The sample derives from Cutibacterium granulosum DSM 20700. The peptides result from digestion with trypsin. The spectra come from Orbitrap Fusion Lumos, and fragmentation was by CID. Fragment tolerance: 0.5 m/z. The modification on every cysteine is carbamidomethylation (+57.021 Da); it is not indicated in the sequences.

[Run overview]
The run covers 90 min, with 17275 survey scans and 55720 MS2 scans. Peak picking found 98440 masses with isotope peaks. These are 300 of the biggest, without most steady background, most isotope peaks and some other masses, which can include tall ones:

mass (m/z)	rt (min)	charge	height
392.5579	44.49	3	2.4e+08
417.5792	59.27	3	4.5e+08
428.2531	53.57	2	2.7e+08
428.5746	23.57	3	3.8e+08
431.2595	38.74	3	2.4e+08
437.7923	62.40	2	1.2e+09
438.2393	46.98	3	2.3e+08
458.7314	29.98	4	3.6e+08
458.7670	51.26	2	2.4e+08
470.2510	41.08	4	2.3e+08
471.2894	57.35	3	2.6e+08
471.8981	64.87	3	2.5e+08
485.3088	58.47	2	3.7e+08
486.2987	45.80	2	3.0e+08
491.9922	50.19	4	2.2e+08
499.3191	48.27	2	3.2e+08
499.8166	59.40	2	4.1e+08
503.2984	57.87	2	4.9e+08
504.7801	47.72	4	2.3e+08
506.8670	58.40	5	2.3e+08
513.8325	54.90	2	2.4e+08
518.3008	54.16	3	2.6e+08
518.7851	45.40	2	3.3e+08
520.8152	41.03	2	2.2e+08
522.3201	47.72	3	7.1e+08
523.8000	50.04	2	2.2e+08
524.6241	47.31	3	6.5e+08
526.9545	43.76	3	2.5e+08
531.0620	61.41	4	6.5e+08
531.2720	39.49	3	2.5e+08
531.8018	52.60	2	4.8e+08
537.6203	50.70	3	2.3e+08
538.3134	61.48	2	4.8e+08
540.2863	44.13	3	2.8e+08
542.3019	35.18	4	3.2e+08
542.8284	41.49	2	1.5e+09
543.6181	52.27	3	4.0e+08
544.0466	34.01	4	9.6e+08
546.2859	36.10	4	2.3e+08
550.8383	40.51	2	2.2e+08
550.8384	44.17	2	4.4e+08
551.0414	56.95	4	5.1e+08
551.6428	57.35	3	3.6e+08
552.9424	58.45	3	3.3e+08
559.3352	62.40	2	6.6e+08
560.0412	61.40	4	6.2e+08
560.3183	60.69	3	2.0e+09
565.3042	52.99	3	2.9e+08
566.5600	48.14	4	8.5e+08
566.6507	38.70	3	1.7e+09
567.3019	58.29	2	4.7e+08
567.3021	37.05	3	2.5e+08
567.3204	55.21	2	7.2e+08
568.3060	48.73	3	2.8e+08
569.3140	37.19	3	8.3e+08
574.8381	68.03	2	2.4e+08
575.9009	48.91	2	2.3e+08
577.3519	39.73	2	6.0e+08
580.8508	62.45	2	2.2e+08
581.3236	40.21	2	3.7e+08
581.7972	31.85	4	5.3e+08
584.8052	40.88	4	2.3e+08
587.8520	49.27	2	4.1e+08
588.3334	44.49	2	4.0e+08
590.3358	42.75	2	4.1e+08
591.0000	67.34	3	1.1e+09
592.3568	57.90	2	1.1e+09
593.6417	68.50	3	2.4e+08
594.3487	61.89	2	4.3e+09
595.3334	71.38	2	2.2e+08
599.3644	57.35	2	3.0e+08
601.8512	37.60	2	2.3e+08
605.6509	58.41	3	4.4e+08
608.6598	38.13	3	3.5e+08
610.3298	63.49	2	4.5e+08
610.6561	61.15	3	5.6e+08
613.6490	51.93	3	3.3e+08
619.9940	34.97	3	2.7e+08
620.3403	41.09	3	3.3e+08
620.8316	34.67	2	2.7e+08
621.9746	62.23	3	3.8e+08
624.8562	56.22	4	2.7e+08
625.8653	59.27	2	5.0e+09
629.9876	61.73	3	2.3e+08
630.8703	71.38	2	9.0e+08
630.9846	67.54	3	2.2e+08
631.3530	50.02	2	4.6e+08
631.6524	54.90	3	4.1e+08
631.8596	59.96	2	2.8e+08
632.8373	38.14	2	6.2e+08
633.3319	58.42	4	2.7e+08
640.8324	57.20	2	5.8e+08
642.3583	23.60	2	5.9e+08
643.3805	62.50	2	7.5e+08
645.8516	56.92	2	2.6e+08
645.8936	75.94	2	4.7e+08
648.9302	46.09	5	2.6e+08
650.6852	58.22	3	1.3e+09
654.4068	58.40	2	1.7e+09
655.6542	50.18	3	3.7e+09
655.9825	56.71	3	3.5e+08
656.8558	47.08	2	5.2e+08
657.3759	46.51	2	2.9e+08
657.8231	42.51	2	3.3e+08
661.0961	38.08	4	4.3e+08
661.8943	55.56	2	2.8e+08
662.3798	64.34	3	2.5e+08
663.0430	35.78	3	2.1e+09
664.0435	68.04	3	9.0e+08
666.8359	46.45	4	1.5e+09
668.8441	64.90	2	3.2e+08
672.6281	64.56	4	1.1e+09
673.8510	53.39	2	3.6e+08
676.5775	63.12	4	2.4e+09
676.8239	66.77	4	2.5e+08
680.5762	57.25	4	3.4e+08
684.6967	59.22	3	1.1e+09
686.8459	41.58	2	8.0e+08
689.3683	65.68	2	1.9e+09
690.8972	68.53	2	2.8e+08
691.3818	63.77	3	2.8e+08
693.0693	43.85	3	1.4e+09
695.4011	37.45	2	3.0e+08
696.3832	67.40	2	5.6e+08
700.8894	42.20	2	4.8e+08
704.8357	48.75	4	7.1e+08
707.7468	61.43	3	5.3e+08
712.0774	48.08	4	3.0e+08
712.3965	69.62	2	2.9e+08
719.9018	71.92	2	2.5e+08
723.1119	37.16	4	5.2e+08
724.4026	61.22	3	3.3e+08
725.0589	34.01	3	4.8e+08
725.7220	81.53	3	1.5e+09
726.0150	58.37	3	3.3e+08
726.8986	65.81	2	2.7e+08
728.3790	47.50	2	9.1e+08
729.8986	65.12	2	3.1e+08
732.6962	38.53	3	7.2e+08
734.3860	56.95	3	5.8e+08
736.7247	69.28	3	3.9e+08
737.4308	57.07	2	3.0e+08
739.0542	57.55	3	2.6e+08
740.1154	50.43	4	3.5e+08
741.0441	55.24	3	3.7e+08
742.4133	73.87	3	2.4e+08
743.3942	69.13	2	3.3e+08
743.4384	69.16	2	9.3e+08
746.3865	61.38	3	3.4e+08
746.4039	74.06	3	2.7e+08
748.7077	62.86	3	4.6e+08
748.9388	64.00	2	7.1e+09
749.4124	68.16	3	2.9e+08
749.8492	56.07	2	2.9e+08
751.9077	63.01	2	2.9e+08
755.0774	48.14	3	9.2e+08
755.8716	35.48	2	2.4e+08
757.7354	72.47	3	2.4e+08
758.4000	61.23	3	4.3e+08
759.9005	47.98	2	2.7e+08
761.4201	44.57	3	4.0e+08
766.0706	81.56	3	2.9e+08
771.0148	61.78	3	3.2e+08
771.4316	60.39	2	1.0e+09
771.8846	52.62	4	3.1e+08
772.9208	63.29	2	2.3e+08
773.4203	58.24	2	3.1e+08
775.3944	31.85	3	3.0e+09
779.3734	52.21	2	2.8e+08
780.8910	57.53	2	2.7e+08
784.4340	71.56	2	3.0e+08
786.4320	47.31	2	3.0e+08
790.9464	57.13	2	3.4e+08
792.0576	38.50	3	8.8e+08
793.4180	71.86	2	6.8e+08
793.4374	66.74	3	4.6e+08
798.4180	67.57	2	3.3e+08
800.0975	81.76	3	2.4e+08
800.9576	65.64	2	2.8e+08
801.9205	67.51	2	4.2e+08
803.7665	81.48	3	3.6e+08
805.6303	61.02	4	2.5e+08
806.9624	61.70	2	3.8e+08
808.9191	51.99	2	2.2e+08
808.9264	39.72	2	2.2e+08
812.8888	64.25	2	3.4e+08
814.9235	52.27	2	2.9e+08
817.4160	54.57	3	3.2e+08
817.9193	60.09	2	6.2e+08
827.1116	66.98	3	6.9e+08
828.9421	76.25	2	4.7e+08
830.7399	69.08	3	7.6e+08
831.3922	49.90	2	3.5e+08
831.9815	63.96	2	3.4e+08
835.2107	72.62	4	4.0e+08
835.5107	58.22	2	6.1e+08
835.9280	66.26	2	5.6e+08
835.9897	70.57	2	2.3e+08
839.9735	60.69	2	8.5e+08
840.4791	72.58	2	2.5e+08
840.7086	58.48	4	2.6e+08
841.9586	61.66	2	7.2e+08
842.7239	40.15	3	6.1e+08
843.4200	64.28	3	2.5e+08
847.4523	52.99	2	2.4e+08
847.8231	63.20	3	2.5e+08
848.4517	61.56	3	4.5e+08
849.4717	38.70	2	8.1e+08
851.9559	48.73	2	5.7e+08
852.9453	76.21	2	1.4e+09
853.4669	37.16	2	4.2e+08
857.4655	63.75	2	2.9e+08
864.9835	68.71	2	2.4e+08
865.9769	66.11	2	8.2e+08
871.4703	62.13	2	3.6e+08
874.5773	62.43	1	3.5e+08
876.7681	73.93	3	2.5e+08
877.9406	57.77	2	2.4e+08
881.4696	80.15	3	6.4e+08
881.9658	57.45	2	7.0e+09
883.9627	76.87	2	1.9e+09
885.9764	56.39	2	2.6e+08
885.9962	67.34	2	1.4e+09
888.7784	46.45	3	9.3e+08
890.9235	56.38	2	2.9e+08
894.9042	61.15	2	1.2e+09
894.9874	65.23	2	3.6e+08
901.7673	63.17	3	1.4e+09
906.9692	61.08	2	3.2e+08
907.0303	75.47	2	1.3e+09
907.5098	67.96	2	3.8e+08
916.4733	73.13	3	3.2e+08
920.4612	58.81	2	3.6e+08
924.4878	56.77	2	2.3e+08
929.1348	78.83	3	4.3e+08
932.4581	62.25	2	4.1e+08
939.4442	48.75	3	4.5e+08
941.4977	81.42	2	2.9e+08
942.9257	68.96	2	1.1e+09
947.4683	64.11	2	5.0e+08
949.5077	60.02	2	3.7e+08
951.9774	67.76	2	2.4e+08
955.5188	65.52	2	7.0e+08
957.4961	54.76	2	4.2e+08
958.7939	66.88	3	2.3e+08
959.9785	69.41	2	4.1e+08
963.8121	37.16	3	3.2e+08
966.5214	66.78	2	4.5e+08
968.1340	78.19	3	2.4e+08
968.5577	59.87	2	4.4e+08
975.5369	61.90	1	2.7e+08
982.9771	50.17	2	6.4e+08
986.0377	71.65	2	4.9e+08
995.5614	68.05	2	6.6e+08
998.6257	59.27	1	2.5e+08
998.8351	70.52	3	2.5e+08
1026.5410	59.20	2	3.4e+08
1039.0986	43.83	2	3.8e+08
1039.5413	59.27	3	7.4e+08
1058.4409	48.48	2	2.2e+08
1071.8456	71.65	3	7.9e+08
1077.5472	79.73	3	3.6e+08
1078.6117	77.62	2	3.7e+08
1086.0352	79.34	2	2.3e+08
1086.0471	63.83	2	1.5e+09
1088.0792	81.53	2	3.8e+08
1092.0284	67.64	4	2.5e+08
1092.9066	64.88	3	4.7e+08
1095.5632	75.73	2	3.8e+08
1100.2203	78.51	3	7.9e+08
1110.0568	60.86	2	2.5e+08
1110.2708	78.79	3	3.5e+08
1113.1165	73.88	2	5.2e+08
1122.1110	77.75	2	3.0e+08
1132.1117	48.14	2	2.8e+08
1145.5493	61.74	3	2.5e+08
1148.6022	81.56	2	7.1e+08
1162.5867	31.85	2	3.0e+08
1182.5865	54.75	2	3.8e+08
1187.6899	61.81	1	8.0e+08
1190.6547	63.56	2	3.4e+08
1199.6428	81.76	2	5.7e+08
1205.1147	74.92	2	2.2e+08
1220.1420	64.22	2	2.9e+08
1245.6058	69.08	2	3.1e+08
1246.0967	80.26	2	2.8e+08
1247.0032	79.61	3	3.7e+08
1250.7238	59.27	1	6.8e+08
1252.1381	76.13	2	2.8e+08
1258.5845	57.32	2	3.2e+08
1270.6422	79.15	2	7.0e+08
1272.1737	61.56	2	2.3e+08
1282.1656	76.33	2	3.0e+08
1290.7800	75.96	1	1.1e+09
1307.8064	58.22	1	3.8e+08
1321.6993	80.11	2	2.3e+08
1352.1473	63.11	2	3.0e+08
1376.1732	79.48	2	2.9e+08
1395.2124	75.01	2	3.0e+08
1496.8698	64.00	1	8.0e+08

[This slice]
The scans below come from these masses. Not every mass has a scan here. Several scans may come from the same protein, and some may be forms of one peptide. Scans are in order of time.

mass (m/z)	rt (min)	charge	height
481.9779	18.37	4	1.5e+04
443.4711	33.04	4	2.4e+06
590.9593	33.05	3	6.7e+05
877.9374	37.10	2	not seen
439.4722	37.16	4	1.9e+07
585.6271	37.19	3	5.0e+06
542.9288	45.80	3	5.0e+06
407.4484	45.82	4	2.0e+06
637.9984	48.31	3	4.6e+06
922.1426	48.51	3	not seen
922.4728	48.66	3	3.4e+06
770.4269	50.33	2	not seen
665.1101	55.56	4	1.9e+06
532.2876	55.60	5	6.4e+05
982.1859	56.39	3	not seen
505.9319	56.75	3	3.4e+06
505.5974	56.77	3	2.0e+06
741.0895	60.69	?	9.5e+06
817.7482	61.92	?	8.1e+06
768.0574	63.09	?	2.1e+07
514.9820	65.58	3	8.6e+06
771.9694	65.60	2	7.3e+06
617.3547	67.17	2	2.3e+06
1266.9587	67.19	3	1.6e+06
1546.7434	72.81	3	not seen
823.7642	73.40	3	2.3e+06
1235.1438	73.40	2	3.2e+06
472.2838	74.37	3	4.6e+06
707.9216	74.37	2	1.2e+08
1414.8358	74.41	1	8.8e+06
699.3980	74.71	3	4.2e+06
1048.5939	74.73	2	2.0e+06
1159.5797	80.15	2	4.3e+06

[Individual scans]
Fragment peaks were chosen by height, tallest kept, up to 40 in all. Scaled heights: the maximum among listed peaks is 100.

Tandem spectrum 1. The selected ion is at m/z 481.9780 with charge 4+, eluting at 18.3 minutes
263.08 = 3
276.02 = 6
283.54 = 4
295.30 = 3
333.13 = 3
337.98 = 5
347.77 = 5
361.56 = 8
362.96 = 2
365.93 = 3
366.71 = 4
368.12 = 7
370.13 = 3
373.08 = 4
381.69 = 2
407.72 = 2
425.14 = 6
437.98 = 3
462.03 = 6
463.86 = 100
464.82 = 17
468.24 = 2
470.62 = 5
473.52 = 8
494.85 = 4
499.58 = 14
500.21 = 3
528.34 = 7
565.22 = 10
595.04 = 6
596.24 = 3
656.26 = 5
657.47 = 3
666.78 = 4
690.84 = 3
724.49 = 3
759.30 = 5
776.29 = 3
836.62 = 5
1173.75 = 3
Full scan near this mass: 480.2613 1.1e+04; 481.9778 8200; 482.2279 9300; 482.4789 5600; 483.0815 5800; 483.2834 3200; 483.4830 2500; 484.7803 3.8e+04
Call: unknown

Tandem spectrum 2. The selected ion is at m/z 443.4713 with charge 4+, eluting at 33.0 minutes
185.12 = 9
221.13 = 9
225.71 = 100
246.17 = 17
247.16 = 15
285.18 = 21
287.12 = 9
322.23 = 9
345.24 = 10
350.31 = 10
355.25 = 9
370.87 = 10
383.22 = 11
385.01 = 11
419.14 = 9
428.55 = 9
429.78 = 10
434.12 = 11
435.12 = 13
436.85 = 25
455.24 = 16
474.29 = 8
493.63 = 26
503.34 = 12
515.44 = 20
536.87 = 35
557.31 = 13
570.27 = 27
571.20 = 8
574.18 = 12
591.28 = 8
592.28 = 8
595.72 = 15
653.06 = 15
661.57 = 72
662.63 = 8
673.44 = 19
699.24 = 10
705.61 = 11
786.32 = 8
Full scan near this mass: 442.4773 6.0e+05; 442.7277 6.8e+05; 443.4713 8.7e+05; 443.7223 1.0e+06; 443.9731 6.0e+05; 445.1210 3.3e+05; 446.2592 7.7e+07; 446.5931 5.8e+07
Call: M[+15.9949]HGLDESLHLGDFRK
Confidence: confident, 99%
Marked peaks: 225.71 is y3++, 285.18 is b2+, 350.31 is b6++, 436.85 is y7++, 455.24 is b4+, 493.63 is y8++, 536.87 is y9++, 570.27 is b5+, 571.20 is b5+ iso1, 592.28 is y10-H2O++, 661.57 is b12++, 699.24 is b6+, 786.32 is b7+

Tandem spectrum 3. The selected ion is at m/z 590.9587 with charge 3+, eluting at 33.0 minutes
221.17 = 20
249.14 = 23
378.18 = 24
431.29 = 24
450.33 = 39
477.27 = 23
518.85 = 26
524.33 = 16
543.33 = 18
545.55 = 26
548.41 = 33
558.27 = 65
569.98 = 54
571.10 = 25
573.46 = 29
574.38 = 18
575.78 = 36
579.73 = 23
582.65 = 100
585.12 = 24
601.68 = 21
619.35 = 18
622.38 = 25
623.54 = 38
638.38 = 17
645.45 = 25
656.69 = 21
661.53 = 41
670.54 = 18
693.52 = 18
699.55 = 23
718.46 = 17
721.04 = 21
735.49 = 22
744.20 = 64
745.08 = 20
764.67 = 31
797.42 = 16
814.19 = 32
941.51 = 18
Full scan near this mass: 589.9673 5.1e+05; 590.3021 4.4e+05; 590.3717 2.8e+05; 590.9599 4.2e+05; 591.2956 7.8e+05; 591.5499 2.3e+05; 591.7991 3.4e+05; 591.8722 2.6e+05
Call: M[+15.9949]HGLDESLHLGDFRK
Confidence: fairly confident, 90%
Marked peaks: 450.33 is y3+, 518.85 is b9++, 585.12 is precursor-H2O+++, 601.68 is y10++, 622.38 is y5+, 661.53 is b12++, 718.46 is y6-NH3+, 735.49 is y6+, 744.20 is y13++

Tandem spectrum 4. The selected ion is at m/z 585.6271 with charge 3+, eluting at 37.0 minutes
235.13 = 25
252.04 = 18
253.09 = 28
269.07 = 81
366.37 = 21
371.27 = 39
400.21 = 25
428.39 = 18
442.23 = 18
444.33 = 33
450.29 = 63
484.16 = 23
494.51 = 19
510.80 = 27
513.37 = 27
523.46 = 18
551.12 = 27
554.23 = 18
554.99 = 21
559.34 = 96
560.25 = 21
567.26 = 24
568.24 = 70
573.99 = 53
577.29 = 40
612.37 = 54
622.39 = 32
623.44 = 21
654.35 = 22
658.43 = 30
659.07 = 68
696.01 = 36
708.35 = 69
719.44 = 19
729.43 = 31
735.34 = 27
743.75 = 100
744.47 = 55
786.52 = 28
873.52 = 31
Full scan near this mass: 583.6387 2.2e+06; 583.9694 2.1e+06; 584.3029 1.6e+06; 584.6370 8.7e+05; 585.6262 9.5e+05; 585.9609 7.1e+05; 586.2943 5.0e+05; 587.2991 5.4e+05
Compared with scan 3, this peptide measures about 15.99 Da lighter. Shared peaks include that scan's y3+, y5+, y6+ and y13++. Shifted by that mass, divided by the ion's charge: scan 3's b9++ to 510.80.
Call: MHGLDESLHLGDFRK
Confidence: confident, 99%
Marked peaks: 269.07 is b2+, 442.23 is b8++, 450.29 is y3+, 510.80 is b9++, 554.23 is b5+, 567.26 is b10++, 622.39 is y5+, 659.07 is y11++, 735.34 is y6+, 743.75 is y13++

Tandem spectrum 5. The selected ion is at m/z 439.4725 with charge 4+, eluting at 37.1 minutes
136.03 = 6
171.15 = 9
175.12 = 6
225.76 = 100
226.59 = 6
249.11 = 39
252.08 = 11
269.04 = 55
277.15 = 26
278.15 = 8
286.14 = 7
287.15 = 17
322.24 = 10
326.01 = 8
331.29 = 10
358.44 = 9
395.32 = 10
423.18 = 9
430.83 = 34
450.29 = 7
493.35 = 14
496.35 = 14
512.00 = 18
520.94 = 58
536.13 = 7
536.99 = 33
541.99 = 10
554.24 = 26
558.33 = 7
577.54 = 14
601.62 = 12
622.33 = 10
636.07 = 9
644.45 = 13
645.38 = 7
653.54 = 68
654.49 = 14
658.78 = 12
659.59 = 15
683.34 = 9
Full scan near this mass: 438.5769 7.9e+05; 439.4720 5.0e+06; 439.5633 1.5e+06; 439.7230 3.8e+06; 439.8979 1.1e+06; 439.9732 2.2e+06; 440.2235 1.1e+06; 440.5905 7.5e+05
Same neutral mass as scan 4, in a different charge state and at about the same time. Shared peaks include scan 4's b2+, b5+, y3+, y5+ and y11++.
Call: MHGLDESLHLGDFRK
Confidence: confident, 99%
Marked peaks: 225.76 is y3++, 269.04 is b2+, 286.14 is y2-NH3+, 326.01 is b3+, 358.44 is y9+++, 450.29 is y3+, 493.35 is y8++, 536.99 is y9++, 554.24 is b5+, 558.33 is b10-H2O++, 601.62 is y10++, 622.33 is y5+, 644.45 is b12-H2O++, 653.54 is b12++, 658.78 is y11++, 683.34 is b6+

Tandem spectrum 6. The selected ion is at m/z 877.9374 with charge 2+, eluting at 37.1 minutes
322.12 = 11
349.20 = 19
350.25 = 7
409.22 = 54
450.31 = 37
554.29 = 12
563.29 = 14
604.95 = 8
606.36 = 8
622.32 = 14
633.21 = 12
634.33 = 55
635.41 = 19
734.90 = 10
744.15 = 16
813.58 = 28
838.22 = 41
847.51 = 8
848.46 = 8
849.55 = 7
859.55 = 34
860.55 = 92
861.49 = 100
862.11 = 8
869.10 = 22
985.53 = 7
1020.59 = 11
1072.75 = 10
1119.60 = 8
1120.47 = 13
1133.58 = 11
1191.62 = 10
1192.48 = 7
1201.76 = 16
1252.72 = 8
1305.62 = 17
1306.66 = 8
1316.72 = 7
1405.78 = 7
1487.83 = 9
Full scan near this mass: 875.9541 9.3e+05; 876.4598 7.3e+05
Same neutral mass as scan 5, in a different charge state and at about the same time. Shared peaks include scan 5's b5+, y3+ and y5+.
Call: MHGLDESLHLGDFRK
Confidence: confident, 99%
Marked peaks: 450.31 is y3+, 554.29 is b5+, 622.32 is y5+, 734.90 is y13-H2O++, 744.15 is y13++, 869.10 is precursor-H2O++, 985.53 is y8+, 1020.59 is b9+, 1072.75 is y9+, 1133.58 is b10+, 1201.76 is y10+, 1305.62 is b12+, 1306.66 is b12+ iso1, 1316.72 is y11+

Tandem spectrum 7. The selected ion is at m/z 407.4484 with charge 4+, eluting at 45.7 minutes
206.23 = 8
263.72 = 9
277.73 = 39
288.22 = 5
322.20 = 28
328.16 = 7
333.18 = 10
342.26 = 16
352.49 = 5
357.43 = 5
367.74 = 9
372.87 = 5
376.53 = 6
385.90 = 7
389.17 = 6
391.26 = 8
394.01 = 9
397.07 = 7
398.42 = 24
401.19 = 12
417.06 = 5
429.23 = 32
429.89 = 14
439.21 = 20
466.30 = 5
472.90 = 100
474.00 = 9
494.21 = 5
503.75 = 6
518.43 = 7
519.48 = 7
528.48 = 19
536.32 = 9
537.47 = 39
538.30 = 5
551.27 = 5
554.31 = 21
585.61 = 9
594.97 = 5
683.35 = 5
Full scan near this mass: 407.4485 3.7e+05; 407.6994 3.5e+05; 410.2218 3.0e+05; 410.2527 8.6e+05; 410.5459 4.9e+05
Relative to scan 4, the neutral mass is about 128.09 Da lighter. The peaks in common include that scan's b5+. Shifted by that mass, divided by the ion's charge: scan 4's y3+ to 322.20 (y2+ here), y5+ to 494.21 (y4+ here), y11++ to 594.97 (y10++ here).
Call: MHGLDESLHLGDFR
Confidence: confident, 99%
Marked peaks: 277.73 is b5++, 322.20 is y2+, 342.26 is b6++, 385.90 is b7++, 429.23 is y7++, 439.21 is b4+, 472.90 is y8++, 494.21 is y4+, 528.48 is y9-H2O++, 536.32 is b5-H2O+, 537.47 is y9++, 554.31 is b5+, 594.97 is y10++, 683.35 is b6+

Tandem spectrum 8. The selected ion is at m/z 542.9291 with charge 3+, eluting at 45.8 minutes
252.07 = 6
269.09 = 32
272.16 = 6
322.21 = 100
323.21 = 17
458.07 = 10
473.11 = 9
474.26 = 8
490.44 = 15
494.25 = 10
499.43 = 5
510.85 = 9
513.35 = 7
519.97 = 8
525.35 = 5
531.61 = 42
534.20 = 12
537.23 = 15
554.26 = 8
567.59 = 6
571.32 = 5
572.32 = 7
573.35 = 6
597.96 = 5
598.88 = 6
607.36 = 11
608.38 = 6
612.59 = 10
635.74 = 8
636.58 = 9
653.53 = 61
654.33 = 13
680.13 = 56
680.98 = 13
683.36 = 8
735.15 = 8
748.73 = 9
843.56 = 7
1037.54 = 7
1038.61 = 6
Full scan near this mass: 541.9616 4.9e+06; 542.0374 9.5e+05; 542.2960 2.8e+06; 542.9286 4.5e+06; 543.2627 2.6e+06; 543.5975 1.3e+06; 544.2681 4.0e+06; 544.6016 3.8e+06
Same neutral mass as scan 7, in a different charge state and at about the same time. Recurring here: that scan's b5+, b6+, y2+, y4+ and y8++.
Call: MHGLDESLHLGDFR
Confidence: confident, 99%
Marked peaks: 269.09 is b2+, 322.21 is y2+, 473.11 is y8++, 494.25 is y4+, 499.43 is y13+++, 510.85 is b9++, 554.26 is b5+, 567.59 is b10++, 607.36 is y5+, 653.53 is b12++, 680.13 is y12++, 683.36 is b6+, 748.73 is y13++

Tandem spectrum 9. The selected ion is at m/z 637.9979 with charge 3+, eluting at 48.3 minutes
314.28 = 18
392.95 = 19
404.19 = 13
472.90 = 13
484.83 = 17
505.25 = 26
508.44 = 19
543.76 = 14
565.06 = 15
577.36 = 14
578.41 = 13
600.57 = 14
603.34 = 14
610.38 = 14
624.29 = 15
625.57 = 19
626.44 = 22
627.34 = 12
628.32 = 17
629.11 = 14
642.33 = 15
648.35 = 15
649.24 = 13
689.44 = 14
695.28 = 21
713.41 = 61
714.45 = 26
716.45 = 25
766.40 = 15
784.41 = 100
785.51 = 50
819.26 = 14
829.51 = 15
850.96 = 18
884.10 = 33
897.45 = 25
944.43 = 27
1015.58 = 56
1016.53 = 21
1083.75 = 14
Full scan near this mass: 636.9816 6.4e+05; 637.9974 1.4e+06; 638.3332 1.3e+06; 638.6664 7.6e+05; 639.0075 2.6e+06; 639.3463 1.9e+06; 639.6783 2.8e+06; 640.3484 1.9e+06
Call: TTRDEILDAIAAHTGAEK
Confidence: confident, 99%
Marked peaks: 392.95 is y8++, 404.19 is y4+, 472.90 is b8++, 484.83 is y10++, 505.25 is y5+, 508.44 is b9++, 565.06 is b10++, 600.57 is b11++, 603.34 is b5+, 624.29 is y6-H2O+, 642.33 is y6+, 695.28 is y7-H2O+ or b13-H2O++, 713.41 is y7+, 714.45 is y7+ iso1, 716.45 is b6+, 766.40 is y8-H2O+, 784.41 is y8+, 785.51 is y8+ iso1, 819.26 is b16++, 829.51 is b7+, 897.45 is y9+, 944.43 is b8+, 1015.58 is b9+, 1016.53 is b9+ iso1

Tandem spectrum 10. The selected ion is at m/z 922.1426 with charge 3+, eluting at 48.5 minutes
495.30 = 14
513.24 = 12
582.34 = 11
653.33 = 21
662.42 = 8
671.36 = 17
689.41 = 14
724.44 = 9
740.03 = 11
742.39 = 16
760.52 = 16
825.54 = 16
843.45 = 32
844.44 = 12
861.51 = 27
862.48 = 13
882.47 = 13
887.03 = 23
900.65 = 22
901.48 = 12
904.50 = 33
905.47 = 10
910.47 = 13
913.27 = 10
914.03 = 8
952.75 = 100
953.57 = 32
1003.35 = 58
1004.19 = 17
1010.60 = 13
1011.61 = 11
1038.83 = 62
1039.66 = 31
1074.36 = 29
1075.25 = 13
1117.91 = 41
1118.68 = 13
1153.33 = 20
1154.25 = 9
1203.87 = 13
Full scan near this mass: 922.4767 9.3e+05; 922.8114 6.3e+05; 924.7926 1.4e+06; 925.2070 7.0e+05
Call: SGLTTASAATGPTAVGVGPAARPWPEDAR
Confidence: fairly confident, 90%
Marked peaks: 513.24 is b6-H2O+, 671.36 is b8-H2O+, 689.41 is b8+, 740.03 is y14++, 742.39 is b9-H2O+, 760.52 is b9+, 843.45 is b10-H2O+, 844.44 is b10-H2O+ iso1, 861.51 is b10+, 862.48 is b10+ iso1, 952.75 is y19++, 1003.35 is y20++, 1038.83 is y21++, 1074.36 is y22++, 1117.91 is y23++, 1153.33 is y24++, 1203.87 is y25++

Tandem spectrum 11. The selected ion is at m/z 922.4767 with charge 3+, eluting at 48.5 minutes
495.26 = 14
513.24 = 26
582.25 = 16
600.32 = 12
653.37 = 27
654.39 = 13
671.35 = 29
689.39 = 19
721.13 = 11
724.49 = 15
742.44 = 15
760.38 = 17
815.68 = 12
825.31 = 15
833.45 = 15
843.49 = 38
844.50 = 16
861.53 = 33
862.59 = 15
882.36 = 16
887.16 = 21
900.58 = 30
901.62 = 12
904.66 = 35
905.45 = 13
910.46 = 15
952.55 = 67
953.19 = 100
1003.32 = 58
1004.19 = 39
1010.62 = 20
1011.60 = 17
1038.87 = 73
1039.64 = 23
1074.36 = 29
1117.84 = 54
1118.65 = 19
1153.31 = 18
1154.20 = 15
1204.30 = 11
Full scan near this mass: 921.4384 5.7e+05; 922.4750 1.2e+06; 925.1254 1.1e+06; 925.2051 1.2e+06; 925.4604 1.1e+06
Call: SGLTTASAATGPTAVGVGPAARPWPEDAR with an M+1 precursor
Confidence: fairly confident, 90%
Marked peaks: 513.24 is b6-H2O+, 600.32 is b7-H2O+, 671.35 is b8-H2O+, 689.39 is b8+, 742.44 is b9-H2O+, 760.38 is b9+, 825.31 is y16++, 833.45 is a10+, 843.49 is b10-H2O+, 844.50 is b10-H2O+ iso1, 861.53 is b10+, 862.59 is b10+ iso1, 900.58 is b11-H2O+, 901.62 is b11-H2O+ iso1, 952.55 is y19++, 1003.32 is y20++, 1038.87 is y21++, 1074.36 is y22++, 1117.84 is y23++, 1153.31 is y24++

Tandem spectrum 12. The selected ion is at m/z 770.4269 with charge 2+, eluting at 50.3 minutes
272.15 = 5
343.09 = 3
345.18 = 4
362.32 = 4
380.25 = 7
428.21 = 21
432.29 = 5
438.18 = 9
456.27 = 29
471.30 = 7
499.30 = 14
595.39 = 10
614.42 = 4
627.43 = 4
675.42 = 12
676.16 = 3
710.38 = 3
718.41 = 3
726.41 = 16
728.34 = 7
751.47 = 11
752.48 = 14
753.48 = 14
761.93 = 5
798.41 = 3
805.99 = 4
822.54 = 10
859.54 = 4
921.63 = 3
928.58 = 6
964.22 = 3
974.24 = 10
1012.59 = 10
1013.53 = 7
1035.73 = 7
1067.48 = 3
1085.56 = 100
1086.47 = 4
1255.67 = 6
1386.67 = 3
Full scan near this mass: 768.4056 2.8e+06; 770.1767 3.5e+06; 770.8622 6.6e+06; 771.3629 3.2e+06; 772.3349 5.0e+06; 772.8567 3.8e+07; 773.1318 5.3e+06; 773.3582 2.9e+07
Call: TANAFNVAGVHILGR
Confidence: fairly confident, 90%
Marked peaks: 345.18 is y3+, 595.39 is y5+, 627.43 is y12++, 718.41 is b7+, 751.47 is y7+, 822.54 is y8+, 921.63 is y9+, 928.58 is b10-NH3+, 1035.73 is y10+

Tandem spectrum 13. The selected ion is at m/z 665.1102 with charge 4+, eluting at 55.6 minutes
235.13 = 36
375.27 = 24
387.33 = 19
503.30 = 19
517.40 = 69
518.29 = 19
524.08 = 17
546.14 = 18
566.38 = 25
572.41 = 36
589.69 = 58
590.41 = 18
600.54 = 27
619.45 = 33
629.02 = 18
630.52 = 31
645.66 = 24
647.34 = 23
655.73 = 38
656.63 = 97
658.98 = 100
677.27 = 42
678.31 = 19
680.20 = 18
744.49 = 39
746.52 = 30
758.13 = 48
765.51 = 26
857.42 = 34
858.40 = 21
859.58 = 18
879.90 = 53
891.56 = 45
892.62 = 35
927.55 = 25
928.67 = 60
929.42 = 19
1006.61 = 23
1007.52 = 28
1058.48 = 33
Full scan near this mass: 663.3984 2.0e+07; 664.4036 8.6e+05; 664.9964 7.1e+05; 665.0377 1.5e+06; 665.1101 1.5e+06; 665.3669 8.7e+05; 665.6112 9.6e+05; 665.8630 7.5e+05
Call: RRPLHIAIQNWEHDFNIGSVVR
Confidence: fairly confident, 90%
Marked peaks: 387.33 is b6++, 517.40 is y5+, 518.29 is y5+ iso1, 572.41 is y10++, 600.54 is b10++, 630.52 is y6+, 744.49 is y7+, 758.13 is b12++, 891.56 is y8+, 1006.61 is y9+

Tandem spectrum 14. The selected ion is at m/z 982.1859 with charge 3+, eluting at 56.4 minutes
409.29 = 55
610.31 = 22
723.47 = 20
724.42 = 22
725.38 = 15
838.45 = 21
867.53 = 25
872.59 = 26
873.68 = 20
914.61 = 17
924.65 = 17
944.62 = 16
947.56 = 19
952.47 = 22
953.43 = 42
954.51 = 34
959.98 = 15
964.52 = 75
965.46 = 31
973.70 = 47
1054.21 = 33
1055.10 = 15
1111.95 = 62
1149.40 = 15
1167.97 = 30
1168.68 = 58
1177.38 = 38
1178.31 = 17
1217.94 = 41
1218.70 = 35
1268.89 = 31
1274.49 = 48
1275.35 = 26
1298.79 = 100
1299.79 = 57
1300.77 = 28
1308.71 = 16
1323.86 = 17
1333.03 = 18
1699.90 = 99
Call: GQLVLVLDSDGNTTLLDRPIHYDPHR
Confidence: fairly confident, 90%
Marked peaks: 409.29 is y3+, 610.31 is b6+, 723.47 is b7+, 838.45 is b8+, 867.53 is y14++, 914.61 is y24-H2O+++, 924.65 is y15++, 953.43 is y16++, 1054.21 is y18++, 1111.95 is y19++, 1167.97 is y20++, 1217.94 is y21++, 1268.89 is b23++, 1274.49 is y22++, 1323.86 is y23++

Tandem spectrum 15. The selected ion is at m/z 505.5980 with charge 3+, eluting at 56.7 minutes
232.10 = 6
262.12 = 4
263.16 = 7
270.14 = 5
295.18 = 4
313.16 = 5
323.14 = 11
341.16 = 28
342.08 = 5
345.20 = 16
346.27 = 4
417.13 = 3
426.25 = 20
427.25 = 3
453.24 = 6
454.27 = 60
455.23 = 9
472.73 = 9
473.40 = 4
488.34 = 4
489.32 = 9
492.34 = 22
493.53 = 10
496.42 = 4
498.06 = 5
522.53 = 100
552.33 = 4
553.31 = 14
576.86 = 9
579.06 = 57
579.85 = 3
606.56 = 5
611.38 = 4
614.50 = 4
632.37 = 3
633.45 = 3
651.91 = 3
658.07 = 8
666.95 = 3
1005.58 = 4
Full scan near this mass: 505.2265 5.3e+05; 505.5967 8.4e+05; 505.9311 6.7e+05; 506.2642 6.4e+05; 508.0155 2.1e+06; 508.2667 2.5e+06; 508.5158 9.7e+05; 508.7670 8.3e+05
Call: EASAIVHEWFLGR
Confidence: confident, 99%
Marked peaks: 232.10 is y2+, 270.14 is b3-H2O+, 341.16 is b4-H2O+, 345.20 is y3+, 454.27 is b5-H2O+, 455.23 is b5-H2O+ iso1, 472.73 is y7++, 492.34 is y4+, 522.53 is y8++, 553.31 is b6-H2O+, 576.86 is b10-H2O++, 579.06 is y9++, 614.50 is y10++, 658.07 is y11++, 1005.58 is b9-H2O+

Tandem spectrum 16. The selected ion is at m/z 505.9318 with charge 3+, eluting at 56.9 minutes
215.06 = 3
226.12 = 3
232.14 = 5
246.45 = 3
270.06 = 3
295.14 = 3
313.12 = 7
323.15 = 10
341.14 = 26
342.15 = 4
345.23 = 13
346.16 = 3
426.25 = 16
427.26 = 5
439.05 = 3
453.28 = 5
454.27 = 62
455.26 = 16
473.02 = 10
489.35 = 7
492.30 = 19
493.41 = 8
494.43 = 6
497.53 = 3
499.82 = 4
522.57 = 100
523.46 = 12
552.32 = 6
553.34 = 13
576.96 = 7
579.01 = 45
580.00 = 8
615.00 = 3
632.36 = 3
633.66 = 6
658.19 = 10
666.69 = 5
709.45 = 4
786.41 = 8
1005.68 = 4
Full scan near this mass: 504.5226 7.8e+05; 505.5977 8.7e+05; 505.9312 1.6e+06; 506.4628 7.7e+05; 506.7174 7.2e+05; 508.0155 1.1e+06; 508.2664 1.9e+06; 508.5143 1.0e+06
Call: EASAIVHEWFLGR with an M+1 precursor
Confidence: confident, 99%
Marked peaks: 215.06 is y2-NH3+, 232.14 is y2+, 270.06 is b3-H2O+, 341.14 is b4-H2O+, 345.23 is y3+, 439.05 is y11+++, 454.27 is b5-H2O+, 455.26 is b5-H2O+ iso1, 473.02 is y7++, 492.30 is y4+, 493.41 is y4+ iso1, 499.82 is precursor-H2O+++, 522.57 is y8++, 553.34 is b6-H2O+, 576.96 is b10-H2O++, 579.01 is y9++, 658.19 is y11++

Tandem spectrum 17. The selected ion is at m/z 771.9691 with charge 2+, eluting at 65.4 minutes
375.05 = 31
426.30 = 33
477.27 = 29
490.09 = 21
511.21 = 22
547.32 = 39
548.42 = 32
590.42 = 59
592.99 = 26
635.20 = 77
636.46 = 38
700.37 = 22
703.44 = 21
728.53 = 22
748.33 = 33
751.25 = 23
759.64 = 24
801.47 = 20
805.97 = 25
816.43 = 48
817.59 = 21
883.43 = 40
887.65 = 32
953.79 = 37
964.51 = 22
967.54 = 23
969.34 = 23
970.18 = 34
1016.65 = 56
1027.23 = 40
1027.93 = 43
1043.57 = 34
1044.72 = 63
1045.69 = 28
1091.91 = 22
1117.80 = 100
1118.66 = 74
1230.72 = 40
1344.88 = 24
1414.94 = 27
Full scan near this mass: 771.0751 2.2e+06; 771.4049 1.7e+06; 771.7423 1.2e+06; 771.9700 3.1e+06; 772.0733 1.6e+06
Call: KAILTEALILAGMAK
Confidence: confident, 99%
Marked peaks: 426.30 is b4+, 477.27 is y5+, 590.42 is y6+, 703.44 is y7+, 816.43 is y8+, 817.59 is y8+ iso1, 887.65 is y9+, 953.79 is b9+, 1016.65 is y10+, 1117.80 is y11+, 1118.66 is y11+ iso1, 1230.72 is y12+, 1414.94 is y14+

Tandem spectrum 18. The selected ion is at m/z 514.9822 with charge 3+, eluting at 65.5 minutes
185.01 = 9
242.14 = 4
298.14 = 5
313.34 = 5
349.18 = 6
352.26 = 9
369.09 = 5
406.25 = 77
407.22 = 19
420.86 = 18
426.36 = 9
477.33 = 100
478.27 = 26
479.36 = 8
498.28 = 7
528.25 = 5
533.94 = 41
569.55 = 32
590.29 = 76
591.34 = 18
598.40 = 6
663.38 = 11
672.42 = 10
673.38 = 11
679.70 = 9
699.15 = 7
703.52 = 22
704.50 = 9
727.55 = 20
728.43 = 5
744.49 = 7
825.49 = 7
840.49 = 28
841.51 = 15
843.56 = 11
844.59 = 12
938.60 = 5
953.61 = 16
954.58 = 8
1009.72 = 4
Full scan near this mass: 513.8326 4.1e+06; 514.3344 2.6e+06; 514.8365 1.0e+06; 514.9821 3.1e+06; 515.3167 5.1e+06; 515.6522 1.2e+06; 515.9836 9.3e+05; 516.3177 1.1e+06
The same neutral mass as scan 17, at another charge and at about the same time. Recurring here: scan 17's b4+, b9+, y5+, y6+ and y7+.
Call: KAILTEALILAGMAK
Confidence: confident, 99%
Marked peaks: 313.34 is b3+, 349.18 is y3+, 352.26 is y7++, 406.25 is y4+, 407.22 is y4+ iso1, 420.86 is b8++, 426.36 is b4+, 477.33 is y5+, 478.27 is y5+ iso1, 533.94 is b10++, 569.55 is b11++, 590.29 is y6+, 591.34 is y6+ iso1, 663.38 is b13++ or y13-H2O++, 672.42 is y13++, 703.52 is y7+, 704.50 is y7+ iso1, 727.55 is b7+, 728.43 is b7+ iso1, 840.49 is b8+, 841.51 is b8+ iso1, 953.61 is b9+, 954.58 is b9+ iso1

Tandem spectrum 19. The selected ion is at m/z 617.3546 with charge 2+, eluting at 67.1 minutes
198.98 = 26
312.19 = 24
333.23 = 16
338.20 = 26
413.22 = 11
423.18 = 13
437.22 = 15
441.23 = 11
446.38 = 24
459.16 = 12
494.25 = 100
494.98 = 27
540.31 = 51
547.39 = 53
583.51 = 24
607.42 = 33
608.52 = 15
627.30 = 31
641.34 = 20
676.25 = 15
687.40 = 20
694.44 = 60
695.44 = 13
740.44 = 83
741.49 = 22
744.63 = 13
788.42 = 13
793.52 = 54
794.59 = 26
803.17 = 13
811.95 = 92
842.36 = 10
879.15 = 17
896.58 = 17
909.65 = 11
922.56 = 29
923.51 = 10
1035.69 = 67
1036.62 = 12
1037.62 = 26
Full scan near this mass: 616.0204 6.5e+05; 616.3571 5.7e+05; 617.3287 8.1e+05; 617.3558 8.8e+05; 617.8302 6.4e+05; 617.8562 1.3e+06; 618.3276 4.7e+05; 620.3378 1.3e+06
Call: VVLEWLGVYR
Confidence: confident, 99%
Marked peaks: 198.98 is b2+, 312.19 is b3+, 338.20 is y2+, 413.22 is a4+, 423.18 is b4-H2O+, 437.22 is y3+, 441.23 is b4+, 494.25 is y4+, 607.42 is y5+, 627.30 is b5+, 740.44 is b6+, 741.49 is b6+ iso1, 793.52 is y6+, 794.59 is y6+ iso1, 896.58 is b8+, 922.56 is y7+, 923.51 is y7+ iso1, 1035.69 is y8+, 1036.62 is y8+ iso1

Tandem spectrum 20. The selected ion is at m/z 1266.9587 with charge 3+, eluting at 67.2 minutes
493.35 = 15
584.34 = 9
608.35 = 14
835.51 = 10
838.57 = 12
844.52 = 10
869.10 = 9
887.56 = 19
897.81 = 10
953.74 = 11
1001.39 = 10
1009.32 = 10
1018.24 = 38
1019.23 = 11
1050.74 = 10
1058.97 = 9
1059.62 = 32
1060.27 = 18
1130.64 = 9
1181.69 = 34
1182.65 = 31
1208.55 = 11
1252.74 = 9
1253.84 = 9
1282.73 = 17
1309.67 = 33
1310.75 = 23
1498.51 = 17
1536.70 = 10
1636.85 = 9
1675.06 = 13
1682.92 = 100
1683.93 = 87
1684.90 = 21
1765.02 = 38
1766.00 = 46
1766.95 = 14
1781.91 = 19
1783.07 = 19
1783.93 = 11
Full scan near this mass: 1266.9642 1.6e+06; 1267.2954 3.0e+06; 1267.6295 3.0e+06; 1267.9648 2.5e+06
Call: THVPYGAQVEVTPGEAGAPGVVPFEGPYAEIAN[+0.9840]QAFK
Confidence: leaning, 70%
Could also be: THVPYGAQVEVTPGEAGAPGVVPFEGPYAEIANQ[+0.9840]AFK [doubtful, 15%]
Too few site-determining ions to place the modification firmly.
Marked peaks, taking the likeliest candidate: 493.35 is y4+, 608.35 is y5+, 1009.32 is y19-H2O++ or b21++, 1018.24 is y19++, 1058.97 is b22++, 1181.69 is b11+, 1182.65 is b11+ iso1, 1252.74 is y11+, 1253.84 is y11+ iso1, 1282.73 is b12+, 1309.67 is y12+, 1310.75 is y12+ iso1, 1636.85 is b16+, 1682.92 is y15+, 1683.93 is y15+ iso1, 1765.02 is b18+, 1766.00 is b18+ iso1, 1781.91 is y16+, 1783.07 is y16+ iso1

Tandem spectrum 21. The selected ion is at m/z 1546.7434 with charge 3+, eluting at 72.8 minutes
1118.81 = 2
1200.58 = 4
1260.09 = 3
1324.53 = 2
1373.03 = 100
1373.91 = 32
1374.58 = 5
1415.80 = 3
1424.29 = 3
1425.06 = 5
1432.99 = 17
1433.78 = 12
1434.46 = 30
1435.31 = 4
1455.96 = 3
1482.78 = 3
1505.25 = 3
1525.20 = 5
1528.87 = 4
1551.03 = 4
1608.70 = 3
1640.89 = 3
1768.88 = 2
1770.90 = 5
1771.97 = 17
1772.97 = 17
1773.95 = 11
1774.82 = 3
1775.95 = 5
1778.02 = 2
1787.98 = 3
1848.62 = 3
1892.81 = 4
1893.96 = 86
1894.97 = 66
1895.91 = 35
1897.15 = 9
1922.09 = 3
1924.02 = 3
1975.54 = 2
Call: unidentified

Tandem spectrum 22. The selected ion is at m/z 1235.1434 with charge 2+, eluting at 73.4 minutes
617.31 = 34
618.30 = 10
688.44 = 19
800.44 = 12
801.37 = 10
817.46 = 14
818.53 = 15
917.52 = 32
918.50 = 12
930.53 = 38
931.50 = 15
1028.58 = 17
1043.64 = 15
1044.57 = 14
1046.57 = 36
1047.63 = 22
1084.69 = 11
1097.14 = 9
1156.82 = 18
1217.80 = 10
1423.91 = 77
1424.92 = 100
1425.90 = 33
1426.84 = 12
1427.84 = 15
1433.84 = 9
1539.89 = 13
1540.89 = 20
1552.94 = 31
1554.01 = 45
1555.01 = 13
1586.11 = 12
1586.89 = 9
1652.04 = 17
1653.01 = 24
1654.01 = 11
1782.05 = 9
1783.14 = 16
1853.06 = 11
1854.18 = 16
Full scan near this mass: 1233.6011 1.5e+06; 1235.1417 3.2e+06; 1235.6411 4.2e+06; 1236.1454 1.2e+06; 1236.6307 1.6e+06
Call: AAVEAASSMVEPGLLIIEAPMGQGK
Confidence: fairly confident, 90%
Marked peaks: 617.31 is y6+, 618.30 is y6+ iso1, 688.44 is y7+, 800.44 is b9-H2O+ or y8-NH3+, 817.46 is y8+, 818.53 is b9+, 917.52 is b10+, 918.50 is b10+ iso1, 930.53 is y9+, 931.50 is y9+ iso1, 1028.58 is b11-H2O+, 1043.64 is y10+, 1046.57 is b11+, 1047.63 is b11+ iso1, 1156.82 is y11+, 1423.91 is y14+, 1426.84 is b15+, 1539.89 is b16+, 1552.94 is y15+, 1652.04 is y16+, 1653.01 is b17+, 1654.01 is b17+ iso1, 1782.05 is b18+, 1783.14 is y17+, 1853.06 is b19+

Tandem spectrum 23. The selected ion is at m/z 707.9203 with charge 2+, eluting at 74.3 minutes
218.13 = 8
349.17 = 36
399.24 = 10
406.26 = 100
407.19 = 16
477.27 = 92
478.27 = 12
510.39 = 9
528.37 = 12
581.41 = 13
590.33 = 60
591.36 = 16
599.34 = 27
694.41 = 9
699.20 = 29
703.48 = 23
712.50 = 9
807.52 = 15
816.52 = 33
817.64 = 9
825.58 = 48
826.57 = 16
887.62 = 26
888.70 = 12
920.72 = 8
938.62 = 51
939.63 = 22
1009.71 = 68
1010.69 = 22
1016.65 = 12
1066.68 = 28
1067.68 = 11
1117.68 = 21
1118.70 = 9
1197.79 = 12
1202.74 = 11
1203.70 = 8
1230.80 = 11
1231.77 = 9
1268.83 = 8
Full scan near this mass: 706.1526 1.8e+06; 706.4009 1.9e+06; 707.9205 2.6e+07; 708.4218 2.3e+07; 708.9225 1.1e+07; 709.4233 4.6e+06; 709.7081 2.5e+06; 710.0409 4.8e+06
Against scan 17, the neutral mass is about 128.10 Da lighter. Shared peaks include scan 17's y5+, y6+, y7+, y8+, y9+, y10+, y11+ and y12+. Moved by the same mass: scan 17's b9+ to 825.58 (b8+ here).
Call: AILTEALILAGMAK
Confidence: confident, 99%
Marked peaks: 218.13 is y2+, 349.17 is y3+, 399.24 is b4+, 406.26 is y4+, 407.19 is y4+ iso1, 477.27 is y5+, 478.27 is y5+ iso1, 510.39 is b5-H2O+, 528.37 is b5+, 581.41 is b6-H2O+, 590.33 is y6+, 591.36 is y6+ iso1, 599.34 is b6+, 694.41 is b7-H2O+, 699.20 is precursor-H2O++, 703.48 is y7+, 712.50 is b7+, 807.52 is b8-H2O+, 816.52 is y8+, 817.64 is y8+ iso1, 825.58 is b8+, 826.57 is b8+ iso1, 887.62 is y9+, 888.70 is y9+ iso1, 920.72 is b9-H2O+, 938.62 is b9+, 939.63 is b9+ iso1, 1009.71 is b10+, 1010.69 is b10+ iso1, 1016.65 is y10+, 1066.68 is b11+, 1067.68 is b11+ iso1, 1117.68 is y11+, 1118.70 is y11+ iso1, 1197.79 is b12+, 1230.80 is y12+, 1231.77 is y12+ iso1, 1268.83 is b13+

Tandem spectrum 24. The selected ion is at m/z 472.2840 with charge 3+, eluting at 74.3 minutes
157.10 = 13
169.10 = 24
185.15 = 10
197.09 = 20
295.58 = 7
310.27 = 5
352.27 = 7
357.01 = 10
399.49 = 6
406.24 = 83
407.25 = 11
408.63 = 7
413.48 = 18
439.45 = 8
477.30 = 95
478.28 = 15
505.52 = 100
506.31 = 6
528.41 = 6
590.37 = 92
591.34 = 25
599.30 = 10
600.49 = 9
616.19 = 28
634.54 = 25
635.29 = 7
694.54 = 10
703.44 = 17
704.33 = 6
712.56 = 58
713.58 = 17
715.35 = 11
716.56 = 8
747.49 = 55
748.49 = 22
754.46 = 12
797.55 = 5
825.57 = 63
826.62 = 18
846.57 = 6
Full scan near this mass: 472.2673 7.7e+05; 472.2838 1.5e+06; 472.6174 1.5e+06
The same neutral mass as scan 23, in a different charge state and at about the same time. The peaks in common include scan 23's b5+, b7+, b8+, y4+, y5+, y6+ and y7+.
Call: AILTEALILAGMAK
Confidence: confident, 99%
Marked peaks: 157.10 is a2+, 185.15 is b2+, 352.27 is y7++, 357.01 is b7++, 406.24 is y4+, 407.25 is y4+ iso1, 413.48 is b8++, 477.30 is y5+, 478.28 is y5+ iso1, 505.52 is b10++, 528.41 is b5+, 590.37 is y6+, 591.34 is y6+ iso1, 599.30 is b6+ or b12++, 616.19 is y12++, 703.44 is y7+, 704.33 is y7+ iso1, 712.56 is b7+, 713.58 is b7+ iso1, 825.57 is b8+, 826.62 is b8+ iso1

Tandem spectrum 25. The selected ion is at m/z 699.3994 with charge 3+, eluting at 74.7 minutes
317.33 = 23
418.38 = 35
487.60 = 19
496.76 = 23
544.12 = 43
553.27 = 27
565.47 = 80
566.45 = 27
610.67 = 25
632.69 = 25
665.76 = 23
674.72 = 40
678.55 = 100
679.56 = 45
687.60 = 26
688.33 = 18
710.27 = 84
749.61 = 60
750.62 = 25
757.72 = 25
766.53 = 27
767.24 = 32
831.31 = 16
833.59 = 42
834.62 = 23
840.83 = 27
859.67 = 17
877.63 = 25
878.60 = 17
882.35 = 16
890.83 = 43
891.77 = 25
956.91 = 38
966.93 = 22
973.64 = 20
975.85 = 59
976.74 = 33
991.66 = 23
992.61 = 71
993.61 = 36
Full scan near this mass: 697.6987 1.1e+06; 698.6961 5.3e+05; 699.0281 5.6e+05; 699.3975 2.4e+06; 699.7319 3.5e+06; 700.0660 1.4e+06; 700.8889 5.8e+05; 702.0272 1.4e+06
Call: AILADHVIGTIDQALFTGLK
Confidence: confident, 99%
Marked peaks: 317.33 is y3+, 418.38 is y4+, 487.60 is b10-H2O++, 496.76 is b10++ or y9++, 544.12 is b11-H2O++, 553.27 is b11++ or y10++, 565.47 is y5+, 566.45 is y5+ iso1, 610.67 is b12++, 632.69 is y12++, 674.72 is b13++, 678.55 is y6+, 679.56 is y6+ iso1, 710.27 is b14++, 749.61 is y7+, 750.62 is y7+ iso1, 757.72 is b15-H2O++, 766.53 is b15++, 831.31 is b16-H2O++, 833.59 is b8+, 834.62 is b8+ iso1, 859.67 is y8-H2O+, 877.63 is y8+, 878.60 is y8+ iso1, 890.83 is b17++, 956.91 is y18++, 973.64 is b10-H2O+, 975.85 is b19++, 991.66 is b10+, 992.61 is y9+, 993.61 is y9+ iso1

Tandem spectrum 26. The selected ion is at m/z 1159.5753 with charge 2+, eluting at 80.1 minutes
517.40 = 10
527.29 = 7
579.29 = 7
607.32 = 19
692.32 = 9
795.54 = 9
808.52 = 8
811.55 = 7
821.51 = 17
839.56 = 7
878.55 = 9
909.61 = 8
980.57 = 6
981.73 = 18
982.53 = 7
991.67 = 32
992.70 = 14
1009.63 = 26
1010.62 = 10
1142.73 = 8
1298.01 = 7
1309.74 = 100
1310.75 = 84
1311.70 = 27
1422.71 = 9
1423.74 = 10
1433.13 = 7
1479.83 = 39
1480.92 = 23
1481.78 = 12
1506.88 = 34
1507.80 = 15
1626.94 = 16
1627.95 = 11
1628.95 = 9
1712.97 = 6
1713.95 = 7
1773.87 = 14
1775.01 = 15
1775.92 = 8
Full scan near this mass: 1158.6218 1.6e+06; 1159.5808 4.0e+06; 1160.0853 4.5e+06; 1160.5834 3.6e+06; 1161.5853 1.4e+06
Call: FGLGGIFFGLPTMATSNPMFGR
Confidence: fairly confident, 90%
Marked peaks: 517.40 is a6+, 527.29 is b6-H2O+, 607.32 is y5+, 692.32 is b7+, 808.52 is y7+, 811.55 is a8+, 821.51 is b8-H2O+, 839.56 is b8+, 878.55 is b9-H2O+, 909.61 is y8+, 980.57 is y9+, 981.73 is a10+, 991.67 is b10-H2O+, 992.70 is b10-H2O+ iso1, 1009.63 is b10+, 1010.62 is b10+ iso1, 1309.74 is y12+, 1310.75 is y12+ iso1, 1422.71 is y13+, 1423.74 is y13+ iso1, 1479.83 is y14+, 1480.92 is y14+ iso1, 1626.94 is y15+, 1627.95 is y15+ iso1, 1773.87 is y16+, 1775.01 is y16+ iso1

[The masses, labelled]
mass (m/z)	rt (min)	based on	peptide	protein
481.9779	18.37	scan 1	not assigned	-
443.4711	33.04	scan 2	M[+15.9949]HGLDESLHLGDFRK	Peptidase M20 dimerisation domain-containing protein (A0A9X5LVP6)
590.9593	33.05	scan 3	M[+15.9949]HGLDESLHLGDFRK	Peptidase M20 dimerisation domain-containing protein (A0A9X5LVP6)
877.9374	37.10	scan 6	MHGLDESLHLGDFRK	Peptidase M20 dimerisation domain-containing protein (A0A9X5LVP6)
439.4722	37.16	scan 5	MHGLDESLHLGDFRK	Peptidase M20 dimerisation domain-containing protein (A0A9X5LVP6)
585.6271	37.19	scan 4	MHGLDESLHLGDFRK	Peptidase M20 dimerisation domain-containing protein (A0A9X5LVP6)
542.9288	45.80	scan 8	MHGLDESLHLGDFR	Peptidase M20 dimerisation domain-containing protein (A0A9X5LVP6)
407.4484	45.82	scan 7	MHGLDESLHLGDFR	Peptidase M20 dimerisation domain-containing protein (A0A9X5LVP6)
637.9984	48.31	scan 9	TTRDEILDAIAAHTGAEK	CRISPR-associated protein Cas3 (A0A9X5LTW4)
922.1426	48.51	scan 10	SGLTTASAATGPTAVGVGPAARPWPEDAR	RNA methyltransferase, TrmH family protein (U1FBN5)
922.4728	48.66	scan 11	SGLTTASAATGPTAVGVGPAARPWPEDAR with an M+1 precursor	RNA methyltransferase, TrmH family protein (U1FBN5)
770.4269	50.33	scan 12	TANAFNVAGVHILGR	RNA methyltransferase, TrmH family protein (U1FBN5)
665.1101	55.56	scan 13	RRPLHIAIQNWEHDFNIGSVVR	RNA methyltransferase, TrmH family protein (U1FBN5)
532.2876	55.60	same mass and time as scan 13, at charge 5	RRPLHIAIQNWEHDFNIGSVVR	RNA methyltransferase, TrmH family protein (U1FBN5)
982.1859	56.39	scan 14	GQLVLVLDSDGNTTLLDRPIHYDPHR	CRISPR-associated protein Cas3 (A0A9X5LTW4)
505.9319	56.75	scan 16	EASAIVHEWFLGR with an M+1 precursor	CRISPR-associated protein Cas3 (A0A9X5LTW4)
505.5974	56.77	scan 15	EASAIVHEWFLGR	CRISPR-associated protein Cas3 (A0A9X5LTW4)
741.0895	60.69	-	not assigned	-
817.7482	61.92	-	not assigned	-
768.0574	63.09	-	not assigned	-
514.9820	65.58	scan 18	KAILTEALILAGMAK	Peptidase M20 dimerisation domain-containing protein (A0A9X5LVP6)
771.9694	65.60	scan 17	KAILTEALILAGMAK	Peptidase M20 dimerisation domain-containing protein (A0A9X5LVP6)
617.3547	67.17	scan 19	VVLEWLGVYR	CRISPR-associated protein Cas3 (A0A9X5LTW4)
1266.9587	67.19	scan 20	THVPYGAQVEVTPGEAGAPGVVPFEGPYAEIAN[+0.9840]QAFK (site uncertain)	Peptidase M20 dimerisation domain-containing protein (A0A9X5LVP6)
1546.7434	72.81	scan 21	not assigned	-
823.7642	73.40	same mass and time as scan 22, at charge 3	AAVEAASSMVEPGLLIIEAPMGQGK	CRISPR-associated protein Cas3 (A0A9X5LTW4)
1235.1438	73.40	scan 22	AAVEAASSMVEPGLLIIEAPMGQGK	CRISPR-associated protein Cas3 (A0A9X5LTW4)
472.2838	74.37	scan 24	AILTEALILAGMAK	Peptidase M20 dimerisation domain-containing protein (A0A9X5LVP6)
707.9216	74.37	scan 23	AILTEALILAGMAK	Peptidase M20 dimerisation domain-containing protein (A0A9X5LVP6)
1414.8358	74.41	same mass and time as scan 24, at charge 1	AILTEALILAGMAK	Peptidase M20 dimerisation domain-containing protein (A0A9X5LVP6)
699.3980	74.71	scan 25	AILADHVIGTIDQALFTGLK	CRISPR-associated protein Cas3 (A0A9X5LTW4)
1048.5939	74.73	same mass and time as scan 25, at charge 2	AILADHVIGTIDQALFTGLK	CRISPR-associated protein Cas3 (A0A9X5LTW4)
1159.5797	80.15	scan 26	FGLGGIFFGLPTMATSNPMFGR	CRISPR-associated protein Cas3 (A0A9X5LTW4)

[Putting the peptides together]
- Scans 2, 3, 4, 5, 6, 7, 8, 17, 18, 20, 23 and 24: 5 peptides of Peptidase M20 dimerisation domain-containing protein (L860_00695, A0A9X5LVP6). These scans cover residues 340-376 and 419-447 of its 447 residues.
- Scans 9, 14, 15, 16, 19, 22, 25 and 26: 7 peptides of CRISPR-associated protein Cas3 (L860_05640, A0A9X5LTW4). These scans cover residues 180-197, 288-312, 327-348, 398-410, 413-432, 466-475 and 891-916 of its 930 residues.
- Scans 10, 11, 12 and 13: 3 peptides of RNA methyltransferase, TrmH family protein (H641_04558, U1FBN5). These scans cover residues 21-49 and 83-119 of its 232 residues.